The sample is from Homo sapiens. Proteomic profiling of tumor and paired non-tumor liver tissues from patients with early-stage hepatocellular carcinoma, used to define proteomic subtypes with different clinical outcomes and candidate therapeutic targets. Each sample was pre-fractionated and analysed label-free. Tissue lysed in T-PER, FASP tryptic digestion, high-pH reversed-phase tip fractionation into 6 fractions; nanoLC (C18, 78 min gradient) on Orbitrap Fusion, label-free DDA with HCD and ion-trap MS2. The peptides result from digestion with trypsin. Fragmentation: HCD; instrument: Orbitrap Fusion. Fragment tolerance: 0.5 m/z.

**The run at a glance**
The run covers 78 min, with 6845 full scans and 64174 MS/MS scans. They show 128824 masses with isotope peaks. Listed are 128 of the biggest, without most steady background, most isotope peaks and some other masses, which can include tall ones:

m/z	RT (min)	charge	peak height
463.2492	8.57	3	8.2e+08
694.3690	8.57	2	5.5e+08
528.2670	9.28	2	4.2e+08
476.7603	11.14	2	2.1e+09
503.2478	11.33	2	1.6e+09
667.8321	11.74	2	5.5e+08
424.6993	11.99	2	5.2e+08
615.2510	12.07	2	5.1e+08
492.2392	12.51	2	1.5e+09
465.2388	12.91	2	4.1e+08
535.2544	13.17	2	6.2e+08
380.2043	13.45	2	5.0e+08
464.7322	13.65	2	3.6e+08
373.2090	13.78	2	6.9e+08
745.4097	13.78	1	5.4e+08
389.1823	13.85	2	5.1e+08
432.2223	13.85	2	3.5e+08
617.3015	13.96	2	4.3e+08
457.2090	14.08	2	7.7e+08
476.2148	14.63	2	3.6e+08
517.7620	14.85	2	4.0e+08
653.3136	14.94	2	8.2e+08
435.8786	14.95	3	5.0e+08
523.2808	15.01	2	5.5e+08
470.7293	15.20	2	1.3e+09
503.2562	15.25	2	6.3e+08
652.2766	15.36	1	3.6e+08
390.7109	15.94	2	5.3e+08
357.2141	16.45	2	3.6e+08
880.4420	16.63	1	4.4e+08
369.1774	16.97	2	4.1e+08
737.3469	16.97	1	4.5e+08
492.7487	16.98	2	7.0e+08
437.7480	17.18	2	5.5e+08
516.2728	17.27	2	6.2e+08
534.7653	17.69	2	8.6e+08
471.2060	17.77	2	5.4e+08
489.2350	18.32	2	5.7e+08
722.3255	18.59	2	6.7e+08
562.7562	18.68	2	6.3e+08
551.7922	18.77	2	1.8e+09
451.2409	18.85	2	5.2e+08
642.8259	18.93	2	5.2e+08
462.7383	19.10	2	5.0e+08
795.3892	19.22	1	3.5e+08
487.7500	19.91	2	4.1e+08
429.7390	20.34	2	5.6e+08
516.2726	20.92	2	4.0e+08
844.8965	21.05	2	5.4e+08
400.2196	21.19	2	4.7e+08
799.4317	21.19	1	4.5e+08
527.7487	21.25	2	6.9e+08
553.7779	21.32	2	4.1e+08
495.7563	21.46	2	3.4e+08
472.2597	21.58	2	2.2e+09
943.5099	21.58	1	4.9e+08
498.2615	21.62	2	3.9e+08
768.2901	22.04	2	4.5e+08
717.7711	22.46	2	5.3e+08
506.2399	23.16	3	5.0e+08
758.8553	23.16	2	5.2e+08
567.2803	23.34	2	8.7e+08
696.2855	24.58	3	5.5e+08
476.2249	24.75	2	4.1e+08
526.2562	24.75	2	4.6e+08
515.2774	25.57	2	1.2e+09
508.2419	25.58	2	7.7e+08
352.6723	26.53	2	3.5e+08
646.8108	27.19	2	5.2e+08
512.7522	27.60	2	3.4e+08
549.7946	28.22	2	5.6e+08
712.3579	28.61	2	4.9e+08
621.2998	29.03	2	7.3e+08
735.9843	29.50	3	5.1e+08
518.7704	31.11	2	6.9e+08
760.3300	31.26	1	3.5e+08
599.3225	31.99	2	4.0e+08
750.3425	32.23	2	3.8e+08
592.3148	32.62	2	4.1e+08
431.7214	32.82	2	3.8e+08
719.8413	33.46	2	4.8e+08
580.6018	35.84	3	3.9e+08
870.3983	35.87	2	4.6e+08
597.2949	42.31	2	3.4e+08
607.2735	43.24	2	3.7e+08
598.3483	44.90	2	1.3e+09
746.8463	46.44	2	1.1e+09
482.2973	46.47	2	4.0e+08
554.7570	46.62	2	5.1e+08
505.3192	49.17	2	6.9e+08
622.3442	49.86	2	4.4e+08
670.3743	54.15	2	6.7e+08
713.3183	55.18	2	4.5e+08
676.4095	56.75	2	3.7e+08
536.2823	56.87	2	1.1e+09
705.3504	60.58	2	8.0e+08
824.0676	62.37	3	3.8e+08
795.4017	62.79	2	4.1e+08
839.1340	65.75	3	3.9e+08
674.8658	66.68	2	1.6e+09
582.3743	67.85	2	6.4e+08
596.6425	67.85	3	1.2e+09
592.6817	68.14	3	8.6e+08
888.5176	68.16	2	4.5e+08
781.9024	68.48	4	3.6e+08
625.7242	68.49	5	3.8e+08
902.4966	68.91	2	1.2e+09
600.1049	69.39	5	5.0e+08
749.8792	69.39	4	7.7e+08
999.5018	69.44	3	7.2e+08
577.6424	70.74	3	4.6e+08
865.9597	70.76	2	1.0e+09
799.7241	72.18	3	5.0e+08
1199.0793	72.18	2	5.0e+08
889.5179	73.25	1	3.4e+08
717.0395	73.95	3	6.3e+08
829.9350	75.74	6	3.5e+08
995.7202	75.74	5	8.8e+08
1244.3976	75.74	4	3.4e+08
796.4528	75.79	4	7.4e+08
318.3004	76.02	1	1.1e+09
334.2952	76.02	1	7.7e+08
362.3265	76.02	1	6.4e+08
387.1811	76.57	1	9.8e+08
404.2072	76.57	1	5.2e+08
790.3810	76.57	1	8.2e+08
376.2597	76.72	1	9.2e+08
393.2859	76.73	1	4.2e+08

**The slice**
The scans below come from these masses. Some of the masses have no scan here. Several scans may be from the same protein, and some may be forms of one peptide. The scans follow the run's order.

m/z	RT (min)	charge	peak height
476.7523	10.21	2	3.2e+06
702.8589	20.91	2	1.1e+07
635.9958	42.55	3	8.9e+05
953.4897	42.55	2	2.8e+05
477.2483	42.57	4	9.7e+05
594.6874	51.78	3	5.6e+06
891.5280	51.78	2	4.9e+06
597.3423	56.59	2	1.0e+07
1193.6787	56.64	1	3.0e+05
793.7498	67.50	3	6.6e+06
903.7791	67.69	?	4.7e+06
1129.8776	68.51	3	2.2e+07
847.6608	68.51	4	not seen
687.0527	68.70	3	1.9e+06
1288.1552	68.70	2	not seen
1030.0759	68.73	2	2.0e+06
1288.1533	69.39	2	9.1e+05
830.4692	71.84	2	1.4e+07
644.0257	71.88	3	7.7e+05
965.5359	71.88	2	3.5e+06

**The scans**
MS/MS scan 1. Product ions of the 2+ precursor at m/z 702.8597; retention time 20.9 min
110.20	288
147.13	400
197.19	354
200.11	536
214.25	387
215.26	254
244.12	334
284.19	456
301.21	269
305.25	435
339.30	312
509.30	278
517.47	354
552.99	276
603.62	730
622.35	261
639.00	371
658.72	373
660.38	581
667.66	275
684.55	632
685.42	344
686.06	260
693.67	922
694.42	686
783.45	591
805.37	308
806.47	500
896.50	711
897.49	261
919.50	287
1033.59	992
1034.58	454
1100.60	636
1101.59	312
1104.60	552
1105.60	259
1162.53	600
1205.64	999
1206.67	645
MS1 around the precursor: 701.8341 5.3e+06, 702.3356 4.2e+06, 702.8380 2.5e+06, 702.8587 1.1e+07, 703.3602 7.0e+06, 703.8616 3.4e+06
Peaks accounted for: 147.13 y1 +K, 305.25 y3 +GT, 684.55 y6 +LE[Cation:Na]D, 783.45 y7 +V, 896.50 y8 +I, 1033.59 y9 +H, 517.47 y9++, 1104.60 y10 +A, 552.99 y10++, 1205.64 y11 +T, 603.62 y11++, 667.66 y12++ +Q, 200.11 b2 +AQ, 301.21 b3 +T, 509.30 b5 +AH, 622.35 b6 +I, 1100.60 b10, 284.19 b3-NH3, 693.67 precursor-H2O++, 110.20 imm. H, 685.42 y6 isotope, 897.49 y8 isotope, 1034.58 y9 isotope, 1101.59 b10 isotope, 1105.60 y10 isotope, 1206.67 y11 isotope
Suggested sequence: AQTAHIVLEDGTK with a sodium ion in place of a proton (+21.982 Da); the site is not settled (90%)

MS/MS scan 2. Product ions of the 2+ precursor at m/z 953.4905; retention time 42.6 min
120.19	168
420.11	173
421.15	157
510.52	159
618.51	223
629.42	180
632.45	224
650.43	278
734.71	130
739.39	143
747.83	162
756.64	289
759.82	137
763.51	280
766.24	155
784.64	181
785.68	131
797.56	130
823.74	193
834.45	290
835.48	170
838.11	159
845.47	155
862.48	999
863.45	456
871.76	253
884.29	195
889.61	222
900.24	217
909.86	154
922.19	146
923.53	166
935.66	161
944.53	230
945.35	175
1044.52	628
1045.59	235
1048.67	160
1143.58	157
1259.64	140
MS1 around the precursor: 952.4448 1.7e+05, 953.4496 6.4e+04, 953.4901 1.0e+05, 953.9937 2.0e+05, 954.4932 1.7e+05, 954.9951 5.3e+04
Peaks accounted for: 510.52 y4, 1044.52 y8, 1143.58 y9 +V, 650.43 b6, 763.51 b7 +L, 862.48 b8 +V, 1259.64 b11 +PWN, 756.64 b13++ +HD, 838.11 y14-H2O++, 632.45 b6-H2O, 845.47 b8-NH3, 944.53 precursor-H2O++, 120.19 imm. F, 863.45 b8 isotope, 1045.59 y8 isotope
Suggested sequence: RGAEVHLVPWNHDFTK (90%)

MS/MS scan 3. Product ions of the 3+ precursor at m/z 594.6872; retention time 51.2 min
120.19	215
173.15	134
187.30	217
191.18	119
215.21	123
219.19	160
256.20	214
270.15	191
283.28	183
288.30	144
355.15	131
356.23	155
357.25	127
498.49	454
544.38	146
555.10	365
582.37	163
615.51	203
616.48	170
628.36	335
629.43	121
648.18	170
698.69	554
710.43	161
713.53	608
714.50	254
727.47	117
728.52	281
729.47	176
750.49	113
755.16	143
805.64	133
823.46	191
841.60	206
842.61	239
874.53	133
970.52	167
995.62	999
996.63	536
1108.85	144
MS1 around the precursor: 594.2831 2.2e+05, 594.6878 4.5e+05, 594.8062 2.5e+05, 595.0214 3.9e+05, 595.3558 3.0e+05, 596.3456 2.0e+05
Peaks accounted for: 713.53 y7, 995.62 y9 +PK[Carbamidomethyl], 498.49 y9++, 1108.85 y10 +L, 555.10 y10++, 648.18 y12++ +SV, 698.69 y13++ +T, 755.16 y14++ +I, 805.64 y15++ +T, 173.15 b2 +AT, 256.20 b3-H2O, 714.50 y7 isotope, 996.63 y9 isotope
Suggested sequence: ATTITSVLPK[Carbamidomethyl]PALVASR (65%) or anything else (35%)

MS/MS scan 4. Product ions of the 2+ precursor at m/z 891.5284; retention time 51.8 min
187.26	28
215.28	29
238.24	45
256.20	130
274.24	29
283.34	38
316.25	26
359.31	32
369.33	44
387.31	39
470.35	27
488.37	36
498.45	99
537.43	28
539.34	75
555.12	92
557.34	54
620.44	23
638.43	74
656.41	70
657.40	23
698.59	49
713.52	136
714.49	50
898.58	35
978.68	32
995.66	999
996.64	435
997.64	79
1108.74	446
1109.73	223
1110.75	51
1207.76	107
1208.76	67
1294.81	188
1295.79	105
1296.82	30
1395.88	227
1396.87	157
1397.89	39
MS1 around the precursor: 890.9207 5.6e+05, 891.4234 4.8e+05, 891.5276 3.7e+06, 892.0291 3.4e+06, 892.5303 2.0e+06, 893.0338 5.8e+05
Peaks accounted for: 713.52 y7, 898.58 y8 +K[Carbamidomethyl], 995.66 y9 +P, 498.45 y9++, 1108.74 y10 +L, 555.12 y10++, 1207.76 y11 +V, 1294.81 y12 +S, 1395.88 y13 +T, 698.59 y13++, 274.24 b3 +ATT, 387.31 b4 +I, 488.37 b5 +T, 316.25 y3-NH3, 978.68 y9-NH3, 256.20 b3-H2O, 369.33 b4-H2O, 470.35 b5-H2O, 557.34 b6-H2O, 656.41 b7-H2O, 359.31 a4, 714.49 y7 isotope, 996.64 y9 isotope, 1109.73 y10 isotope, 1208.76 y11 isotope, 1295.79 y12 isotope, 1396.87 y13 isotope
Suggested sequence: ATTITSVLPK[Carbamidomethyl]PALVASR (75%) or anything else (25%)

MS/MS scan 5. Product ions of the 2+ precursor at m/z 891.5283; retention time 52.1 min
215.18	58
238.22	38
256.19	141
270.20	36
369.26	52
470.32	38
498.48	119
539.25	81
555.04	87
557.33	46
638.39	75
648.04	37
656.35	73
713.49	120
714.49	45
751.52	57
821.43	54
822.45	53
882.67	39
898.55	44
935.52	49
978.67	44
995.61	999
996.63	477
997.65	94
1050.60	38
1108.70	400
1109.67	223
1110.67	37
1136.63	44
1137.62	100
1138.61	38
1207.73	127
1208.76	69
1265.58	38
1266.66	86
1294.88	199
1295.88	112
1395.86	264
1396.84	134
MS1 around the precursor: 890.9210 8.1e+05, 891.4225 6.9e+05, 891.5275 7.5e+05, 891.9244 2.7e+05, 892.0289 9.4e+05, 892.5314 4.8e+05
Peaks accounted for: 713.49 y7, 898.55 y8 +K[Carbamidomethyl], 995.61 y9 +P, 498.48 y9++, 1108.70 y10 +L, 555.04 y10++, 1207.73 y11 +V, 1294.88 y12 +S, 648.04 y12++, 1395.86 y13 +T, 978.67 y9-NH3, 256.19 b3-H2O, 369.26 b4-H2O, 470.32 b5-H2O, 557.33 b6-H2O, 656.35 b7-H2O, 882.67 precursor-H2O++, 714.49 y7 isotope, 996.63 y9 isotope, 1109.67 y10 isotope, 1208.76 y11 isotope, 1295.88 y12 isotope, 1396.84 y13 isotope
Suggested sequence: ATTITSVLPK[Carbamidomethyl]PALVASR (40%) or anything else (60%)

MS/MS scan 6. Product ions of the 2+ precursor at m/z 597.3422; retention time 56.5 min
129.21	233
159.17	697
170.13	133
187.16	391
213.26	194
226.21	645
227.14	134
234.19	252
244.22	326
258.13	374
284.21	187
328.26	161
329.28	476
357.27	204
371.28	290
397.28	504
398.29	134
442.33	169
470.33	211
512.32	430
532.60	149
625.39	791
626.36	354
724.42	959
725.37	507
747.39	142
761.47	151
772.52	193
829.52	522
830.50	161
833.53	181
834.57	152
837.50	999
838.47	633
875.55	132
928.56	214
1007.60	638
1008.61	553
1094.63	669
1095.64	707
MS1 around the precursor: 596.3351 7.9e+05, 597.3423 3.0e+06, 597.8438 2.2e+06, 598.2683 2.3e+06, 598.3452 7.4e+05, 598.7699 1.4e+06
Peaks accounted for: 234.19 y2 +SK, 397.28 y3 +Y, 512.32 y4 +D, 625.39 y5 +L, 724.42 y6 +V, 837.50 y7 +L, 1007.60 y9 +GL, 1094.63 y10 +S, 187.16 b2 +VS, 244.22 b3 +G, 357.27 b4 +L, 470.33 b5 +L, 129.21 y1-H2O, 170.13 b2-NH3, 226.21 b3-H2O, 159.17 a2, 329.28 a4, 442.33 a5, 398.29 y3 isotope, 626.36 y5 isotope, 725.37 y6 isotope, 838.47 y7 isotope
Suggested sequence: VSGLLVLDYSK (99%)

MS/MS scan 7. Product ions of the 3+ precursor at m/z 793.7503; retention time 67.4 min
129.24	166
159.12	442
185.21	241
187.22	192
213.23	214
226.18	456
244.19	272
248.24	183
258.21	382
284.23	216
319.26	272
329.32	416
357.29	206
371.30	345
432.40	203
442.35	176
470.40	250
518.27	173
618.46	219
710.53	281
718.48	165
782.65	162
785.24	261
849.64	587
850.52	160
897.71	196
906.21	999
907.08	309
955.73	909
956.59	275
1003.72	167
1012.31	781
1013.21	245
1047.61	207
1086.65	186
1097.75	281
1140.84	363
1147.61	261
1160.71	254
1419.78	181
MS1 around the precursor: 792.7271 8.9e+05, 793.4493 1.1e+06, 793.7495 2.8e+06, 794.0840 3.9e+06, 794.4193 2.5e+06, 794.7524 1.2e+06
Relative to scan 6, the neutral mass is about 1185.56 Da heavier. Shared peaks include that scan's b2, b3, b4 and b5. Moved by the same mass: that scan's y2 to 1419.78 (y11 here).
Peaks accounted for: 248.24 y2 +TK, 319.26 y3 +A, 432.40 y4 +L, 618.46 y5 +W, 1147.61 y9, 1419.78 y11 +SK[Carbamidomethyl], 710.53 y11++, 849.64 y13++ +DY, 906.21 y14++ +L, 955.73 y15++ +V, 1012.31 y16++ +L, 1140.84 y19++ +SGL, 187.22 b2 +VS, 244.19 b3 +G, 357.29 b4 +L, 470.40 b5 +L, 1047.61 b10, 129.24 y1-H2O, 226.18 b3-H2O, 329.32 a4, 442.35 a5, 159.12 imm. W
Suggested sequence: VSGLLVLDYSK[Carbamidomethyl]DYNHWLATK (65%) or VSGLLVLDYSKDYNH[Carbamidomethyl]WLATK (5%) or anything else (30%)

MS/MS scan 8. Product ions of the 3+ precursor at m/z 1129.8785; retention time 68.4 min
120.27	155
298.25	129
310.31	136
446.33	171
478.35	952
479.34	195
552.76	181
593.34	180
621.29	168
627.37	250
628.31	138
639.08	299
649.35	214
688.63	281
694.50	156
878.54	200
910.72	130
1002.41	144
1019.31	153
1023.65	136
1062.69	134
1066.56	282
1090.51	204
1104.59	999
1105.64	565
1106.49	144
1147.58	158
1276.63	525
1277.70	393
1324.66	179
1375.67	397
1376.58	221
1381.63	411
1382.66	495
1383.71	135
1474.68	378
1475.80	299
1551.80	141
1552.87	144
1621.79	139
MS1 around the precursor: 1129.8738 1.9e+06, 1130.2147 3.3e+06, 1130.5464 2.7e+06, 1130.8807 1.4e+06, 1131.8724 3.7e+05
Peaks accounted for: 310.31 y2 +YK, 478.35 y4 +PA, 593.34 y5 +D, 694.50 y6 +T, 878.54 y8 +AI, 1104.59 y10 +PE, 552.76 y10++, 1324.66 y12 +GY, 1381.63 y13 +G, 1551.80 y15 +GL, 649.35 b6, 1090.51 b11, 1147.58 b12 +G, 1276.63 b13 +E, 639.08 b13++, 1375.67 b14 +V, 688.63 b14++, 1474.68 b15 +V, 1621.79 b16 +F, 1023.65 b21-H2O++, 621.29 a6, 120.27 imm. F, 479.34 y4 isotope, 1105.64 y10 isotope, 1277.70 b13 isotope, 1376.58 b14 isotope, 1475.80 b15 isotope, 1552.87 y15 isotope
Suggested sequence: GYSFGHPSSVAGEVVFNTGLGGYPEAITDPAYK (99%)

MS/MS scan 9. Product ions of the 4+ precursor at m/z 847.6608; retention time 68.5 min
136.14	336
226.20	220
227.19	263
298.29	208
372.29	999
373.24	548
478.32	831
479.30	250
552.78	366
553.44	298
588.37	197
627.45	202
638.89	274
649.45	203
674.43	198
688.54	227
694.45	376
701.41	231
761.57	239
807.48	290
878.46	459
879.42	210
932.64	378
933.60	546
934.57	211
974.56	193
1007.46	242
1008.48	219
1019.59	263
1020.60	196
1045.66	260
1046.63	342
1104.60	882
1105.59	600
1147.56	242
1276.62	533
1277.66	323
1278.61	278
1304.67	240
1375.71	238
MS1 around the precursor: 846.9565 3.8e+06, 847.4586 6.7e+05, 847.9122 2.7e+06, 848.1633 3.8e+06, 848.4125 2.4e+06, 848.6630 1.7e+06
Same neutral mass as scan 8, in a different charge state and at about the same time. Recurring here: that scan's b13++, b14, b14++, y4, y6, y8, y10 and y10++.
Peaks accounted for: 478.32 y4, 694.45 y6 +TD, 807.48 y7 +I, 878.46 y8 +A, 1007.46 y9 +E, 1104.60 y10 +P, 552.78 y10++, 649.45 b6, 1019.59 b10, 1147.56 b12 +AG, 1276.62 b13 +E, 638.89 b13++, 1375.71 b14 +V, 688.54 b14++, 136.14 imm. Y, 479.30 y4 isotope, 879.42 y8 isotope, 1020.60 b10 isotope, 1105.59 y10 isotope, 1277.66 b13 isotope
Suggested sequence: GYSFGHPSSVAGEVVFNTGLGGYPEAITDPAYK (90%)

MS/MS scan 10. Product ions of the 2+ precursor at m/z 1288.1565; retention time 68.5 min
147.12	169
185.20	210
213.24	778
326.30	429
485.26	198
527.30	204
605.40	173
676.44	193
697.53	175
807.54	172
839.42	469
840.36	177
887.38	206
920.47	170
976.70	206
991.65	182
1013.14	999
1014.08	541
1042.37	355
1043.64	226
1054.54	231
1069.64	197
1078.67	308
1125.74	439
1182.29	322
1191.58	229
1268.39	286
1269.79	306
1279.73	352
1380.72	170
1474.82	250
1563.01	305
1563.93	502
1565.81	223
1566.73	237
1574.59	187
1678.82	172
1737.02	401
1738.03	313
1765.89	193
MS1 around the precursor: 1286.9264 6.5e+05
Peaks accounted for: 147.12 y1 +K, 676.44 y7, 839.42 y8 +Y, 976.70 y9 +D[Cation:Na], 1380.72 y13, 1565.81 y15 +GQ, 1678.82 y16 +I, 1765.89 y17 +S, 1125.74 y23++, 1182.29 y24++ +I, 213.24 b2 +VL, 326.30 b3 +I, 697.53 b8, 1737.02 b18, 185.20 a2, 840.36 y8 isotope, 1566.73 y15 isotope, 1738.03 b18 isotope
Suggested sequence: VLILGSGGLSIGQAGEFDYSGSQAVK with a sodium ion in place of a proton (+21.982 Da); the site is not settled (40%) or anything else (60%)

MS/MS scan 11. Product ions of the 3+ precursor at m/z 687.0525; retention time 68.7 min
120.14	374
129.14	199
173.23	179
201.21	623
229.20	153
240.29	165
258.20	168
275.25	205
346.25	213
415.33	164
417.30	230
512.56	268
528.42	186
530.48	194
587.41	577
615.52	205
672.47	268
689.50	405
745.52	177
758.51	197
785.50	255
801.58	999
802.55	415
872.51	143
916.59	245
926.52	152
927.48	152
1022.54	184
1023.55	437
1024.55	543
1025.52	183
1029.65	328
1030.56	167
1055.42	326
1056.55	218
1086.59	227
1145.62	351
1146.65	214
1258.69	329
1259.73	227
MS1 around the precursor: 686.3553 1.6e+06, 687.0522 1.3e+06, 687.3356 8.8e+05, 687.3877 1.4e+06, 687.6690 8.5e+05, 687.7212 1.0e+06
Peaks accounted for: 275.25 y3 +GAK, 346.25 y4 +A, 417.30 y5 +A, 530.48 y6 +L, 587.41 y7 +G, 801.58 y9 +IT, 1029.65 y11 +N[Deamidated]L, 1086.59 y12 +G, 258.20 b2 +KE, 615.52 b5 +PLF, 672.47 b6 +G, 785.50 b7 +I, 872.51 b8 +S, 1145.62 b11 +TGN[Deamidated], 1258.69 b12 +L, 129.14 y1-H2O, 201.21 y2-NH3, 120.14 imm. F, 802.55 y9 isotope, 1146.65 b11 isotope, 1259.73 b12 isotope
Suggested sequence: KEPLFGISTGN[Deamidated]LITGLAAGAK (95%)

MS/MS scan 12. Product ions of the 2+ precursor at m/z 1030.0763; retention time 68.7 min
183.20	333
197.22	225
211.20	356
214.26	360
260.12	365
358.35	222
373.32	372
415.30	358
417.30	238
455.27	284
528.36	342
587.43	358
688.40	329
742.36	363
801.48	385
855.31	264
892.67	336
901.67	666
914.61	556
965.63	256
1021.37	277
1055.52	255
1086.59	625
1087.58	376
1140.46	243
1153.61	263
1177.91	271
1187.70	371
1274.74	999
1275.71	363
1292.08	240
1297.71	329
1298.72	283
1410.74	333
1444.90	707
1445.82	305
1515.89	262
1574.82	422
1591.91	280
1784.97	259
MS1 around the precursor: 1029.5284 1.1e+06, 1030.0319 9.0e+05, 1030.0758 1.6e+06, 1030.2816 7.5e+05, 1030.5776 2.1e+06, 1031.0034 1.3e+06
Same neutral mass as scan 11, at another charge and at about the same time. Shared peaks include that scan's y5, y7, y9 and y12.
Peaks accounted for: 417.30 y5, 587.43 y7 +GL, 688.40 y8 +T, 801.48 y9 +I, 914.61 y10 +L, 1086.59 y12 +GN[Deamidated], 1187.70 y13 +T, 1274.74 y14 +S, 1444.90 y16 +GI, 1591.91 y17 +F, 901.67 y19++ +PL, 1784.97 b18, 1021.37 precursor-H2O++, 1087.58 y12 isotope, 1275.71 y14 isotope, 1445.82 y16 isotope
Suggested sequence: KEPLFGISTGN[Deamidated]LITGLAAGAK (98%)

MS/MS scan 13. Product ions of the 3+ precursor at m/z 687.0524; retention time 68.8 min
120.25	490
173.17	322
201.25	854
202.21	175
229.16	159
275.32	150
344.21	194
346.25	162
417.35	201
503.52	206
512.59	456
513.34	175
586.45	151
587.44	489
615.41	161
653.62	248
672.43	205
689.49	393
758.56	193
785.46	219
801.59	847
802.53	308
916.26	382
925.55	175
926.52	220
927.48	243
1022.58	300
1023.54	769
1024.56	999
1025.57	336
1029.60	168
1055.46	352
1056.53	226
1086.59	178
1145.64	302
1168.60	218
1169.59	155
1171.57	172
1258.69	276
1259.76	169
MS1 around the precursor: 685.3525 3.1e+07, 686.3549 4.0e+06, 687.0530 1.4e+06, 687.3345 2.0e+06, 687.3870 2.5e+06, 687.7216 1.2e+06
The same precursor as scan 11 and at about the same time. Recurring here: scan 11's b12, y3, y4, y5, y7, y9, y11 and y12.
Peaks accounted for: 275.32 y3 +GAK, 346.25 y4 +A, 417.35 y5 +A, 587.44 y7 +GL, 801.59 y9 +IT, 1029.60 y11 +N[Deamidated]L, 1086.59 y12 +G, 615.41 b5, 672.43 b6 +G, 785.46 b7 +I, 1145.64 b11, 1258.69 b12 +L, 513.34 y6-NH3, 120.25 imm. F, 802.53 y9 isotope, 1259.76 b12 isotope
Suggested sequence: KEPLFGISTGN[Deamidated]LITGLAAGAK (95%)

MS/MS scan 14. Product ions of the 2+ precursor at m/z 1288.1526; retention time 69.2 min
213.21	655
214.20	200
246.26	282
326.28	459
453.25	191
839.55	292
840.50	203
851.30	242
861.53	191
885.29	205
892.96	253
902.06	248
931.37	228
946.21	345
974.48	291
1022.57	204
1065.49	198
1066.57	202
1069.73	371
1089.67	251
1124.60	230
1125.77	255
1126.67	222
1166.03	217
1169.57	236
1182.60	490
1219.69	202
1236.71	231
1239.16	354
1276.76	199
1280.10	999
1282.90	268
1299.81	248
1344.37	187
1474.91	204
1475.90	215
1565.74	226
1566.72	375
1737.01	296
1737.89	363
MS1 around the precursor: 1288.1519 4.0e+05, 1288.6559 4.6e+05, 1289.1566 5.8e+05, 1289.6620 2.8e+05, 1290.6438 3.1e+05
Peaks accounted for: 246.26 y2 +VK, 839.55 y8, 1565.74 y15, 1125.77 y23++, 213.21 b2 +VL, 326.28 b3 +I, 1474.91 b16, 1737.01 b18 +FD, 1280.10 precursor-NH3++, 840.50 y8 isotope, 1475.90 b16 isotope, 1737.89 b18 isotope
Suggested sequence: VLILGSGGLSIGQAGEFDYSGSQAVK + a sodium ion in place of a proton (+21.982 Da) (site open) (40%) or anything else (60%)

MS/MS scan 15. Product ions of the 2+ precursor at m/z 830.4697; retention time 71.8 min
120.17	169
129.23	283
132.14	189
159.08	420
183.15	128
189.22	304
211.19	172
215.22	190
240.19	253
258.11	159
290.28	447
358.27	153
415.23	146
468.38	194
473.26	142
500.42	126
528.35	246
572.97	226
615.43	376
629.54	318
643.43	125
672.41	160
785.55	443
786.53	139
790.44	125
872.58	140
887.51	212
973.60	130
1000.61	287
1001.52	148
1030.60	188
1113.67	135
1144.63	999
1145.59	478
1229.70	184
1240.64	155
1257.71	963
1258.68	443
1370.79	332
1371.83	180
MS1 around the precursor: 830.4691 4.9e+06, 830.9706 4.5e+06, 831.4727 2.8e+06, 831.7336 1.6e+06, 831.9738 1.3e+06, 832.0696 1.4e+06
Compared with scan 13, the neutral mass is about 399.21 Da lighter. Shared peaks include that scan's b5, b6 and b7.
Peaks accounted for: 132.14 y1 +L, 189.22 y2 +G, 290.28 y3 +T, 258.11 b2 +KE, 468.38 b4 +PL, 615.43 b5 +F, 672.41 b6 +G, 785.55 b7 +I, 872.58 b8 +S, 973.60 b9 +T, 1030.60 b10 +G, 1144.63 b11 +N, 572.97 b11++, 1257.71 b12 +L, 629.54 b12++, 1370.79 b13 +I, 240.19 b2-H2O, 1240.64 b12-NH3, 1229.70 a12, 120.17 imm. F, 786.53 b7 isotope, 1145.59 b11 isotope, 1258.68 b12 isotope, 1371.83 b13 isotope
Suggested sequence: KEPLFGISTGNLITGL (99%)

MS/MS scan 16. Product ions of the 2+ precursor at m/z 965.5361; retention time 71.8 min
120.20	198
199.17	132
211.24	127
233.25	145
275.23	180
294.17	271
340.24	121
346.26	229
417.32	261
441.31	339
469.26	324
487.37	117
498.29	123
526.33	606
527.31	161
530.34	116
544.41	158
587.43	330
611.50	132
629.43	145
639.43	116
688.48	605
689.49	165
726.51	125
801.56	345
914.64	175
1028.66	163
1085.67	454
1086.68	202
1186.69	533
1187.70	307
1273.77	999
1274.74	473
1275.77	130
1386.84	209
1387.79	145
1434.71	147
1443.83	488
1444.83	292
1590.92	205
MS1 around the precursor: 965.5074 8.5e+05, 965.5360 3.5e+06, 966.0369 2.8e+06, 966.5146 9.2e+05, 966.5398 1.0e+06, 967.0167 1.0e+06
Against scan 13, this peptide measures about 129.08 Da lighter. Recurring here: that scan's y3, y4, y5, y7 and y9.
Peaks accounted for: 275.23 y3 +GAK, 346.26 y4 +A, 417.32 y5 +A, 530.34 y6 +L, 587.43 y7 +G, 688.48 y8 +T, 801.56 y9 +I, 914.64 y10 +L, 1028.66 y11 +N, 1085.67 y12 +G, 1186.69 y13 +T, 1273.77 y14 +S, 1386.84 y15 +I, 1443.83 y16 +G, 1590.92 y17 +F, 340.24 b3 +EPL, 487.37 b4 +F, 544.41 b5 +G, 469.26 b4-H2O, 526.33 b5-H2O, 639.43 b6-H2O, 726.51 b7-H2O, 199.17 a2, 629.43 a6, 120.20 imm. F, 527.31 b5-H2O isotope, 689.49 y8 isotope, 1086.68 y12 isotope, 1187.70 y13 isotope, 1274.74 y14 isotope, 1387.79 y15 isotope, 1444.83 y16 isotope
Suggested sequence: EPLFGISTGNLITGLAAGAK (99%)

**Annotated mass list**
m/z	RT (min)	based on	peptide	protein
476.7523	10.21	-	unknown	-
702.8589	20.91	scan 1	AQTAHIVLEDGTK + a sodium ion in place of a proton (+21.982 Da) (site open)	CPS1
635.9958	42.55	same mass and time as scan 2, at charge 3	RGAEVHLVPWNHDFTK	CPS1
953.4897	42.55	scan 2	RGAEVHLVPWNHDFTK	CPS1
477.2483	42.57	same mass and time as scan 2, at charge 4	RGAEVHLVPWNHDFTK	CPS1
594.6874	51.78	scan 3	ATTITSVLPK[Carbamidomethyl]PALVASR (uncertain)	CPS1, if the peptide is right
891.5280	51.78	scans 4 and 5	ATTITSVLPK[Carbamidomethyl]PALVASR (uncertain)	CPS1, if the peptide is right
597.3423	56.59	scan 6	VSGLLVLDYSK	CPS1
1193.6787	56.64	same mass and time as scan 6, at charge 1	VSGLLVLDYSK	CPS1
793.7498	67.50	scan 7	VSGLLVLDYSK[Carbamidomethyl]DYNHWLATK (uncertain)	CPS1, if the peptide is right
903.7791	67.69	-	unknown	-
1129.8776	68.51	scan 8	GYSFGHPSSVAGEVVFNTGLGGYPEAITDPAYK	CPS1
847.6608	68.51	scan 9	GYSFGHPSSVAGEVVFNTGLGGYPEAITDPAYK	CPS1
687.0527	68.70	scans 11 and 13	KEPLFGISTGN[Deamidated]LITGLAAGAK	CPS1
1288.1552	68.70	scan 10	VLILGSGGLSIGQAGEFDYSGSQAVK with a sodium ion in place of a proton (+21.982 Da); the site is not settled (only a guess)	CPS1, if the peptide is right
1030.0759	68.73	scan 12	KEPLFGISTGN[Deamidated]LITGLAAGAK	CPS1
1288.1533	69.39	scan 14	VLILGSGGLSIGQAGEFDYSGSQAVK with a sodium ion in place of a proton (+21.982 Da); the site is not settled (only a guess)	CPS1, if the peptide is right
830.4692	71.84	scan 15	KEPLFGISTGNLITGL	CPS1
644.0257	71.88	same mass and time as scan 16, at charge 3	EPLFGISTGNLITGLAAGAK	CPS1
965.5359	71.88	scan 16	EPLFGISTGNLITGLAAGAK	CPS1

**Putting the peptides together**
- Scans 1, 2, 6, 8, 9, 11, 12, 13, 15 and 16: 7 peptides of Carbamoyl-phosphate synthase [ammonia], mitochondrial (CPS1, P31327). These scans cover residues 43-55, 58-90, 128-138, 238-253 and 287-307 of its 1500 residues. Scans 3, 4, 5, 7, 10 and 14 may belong here too.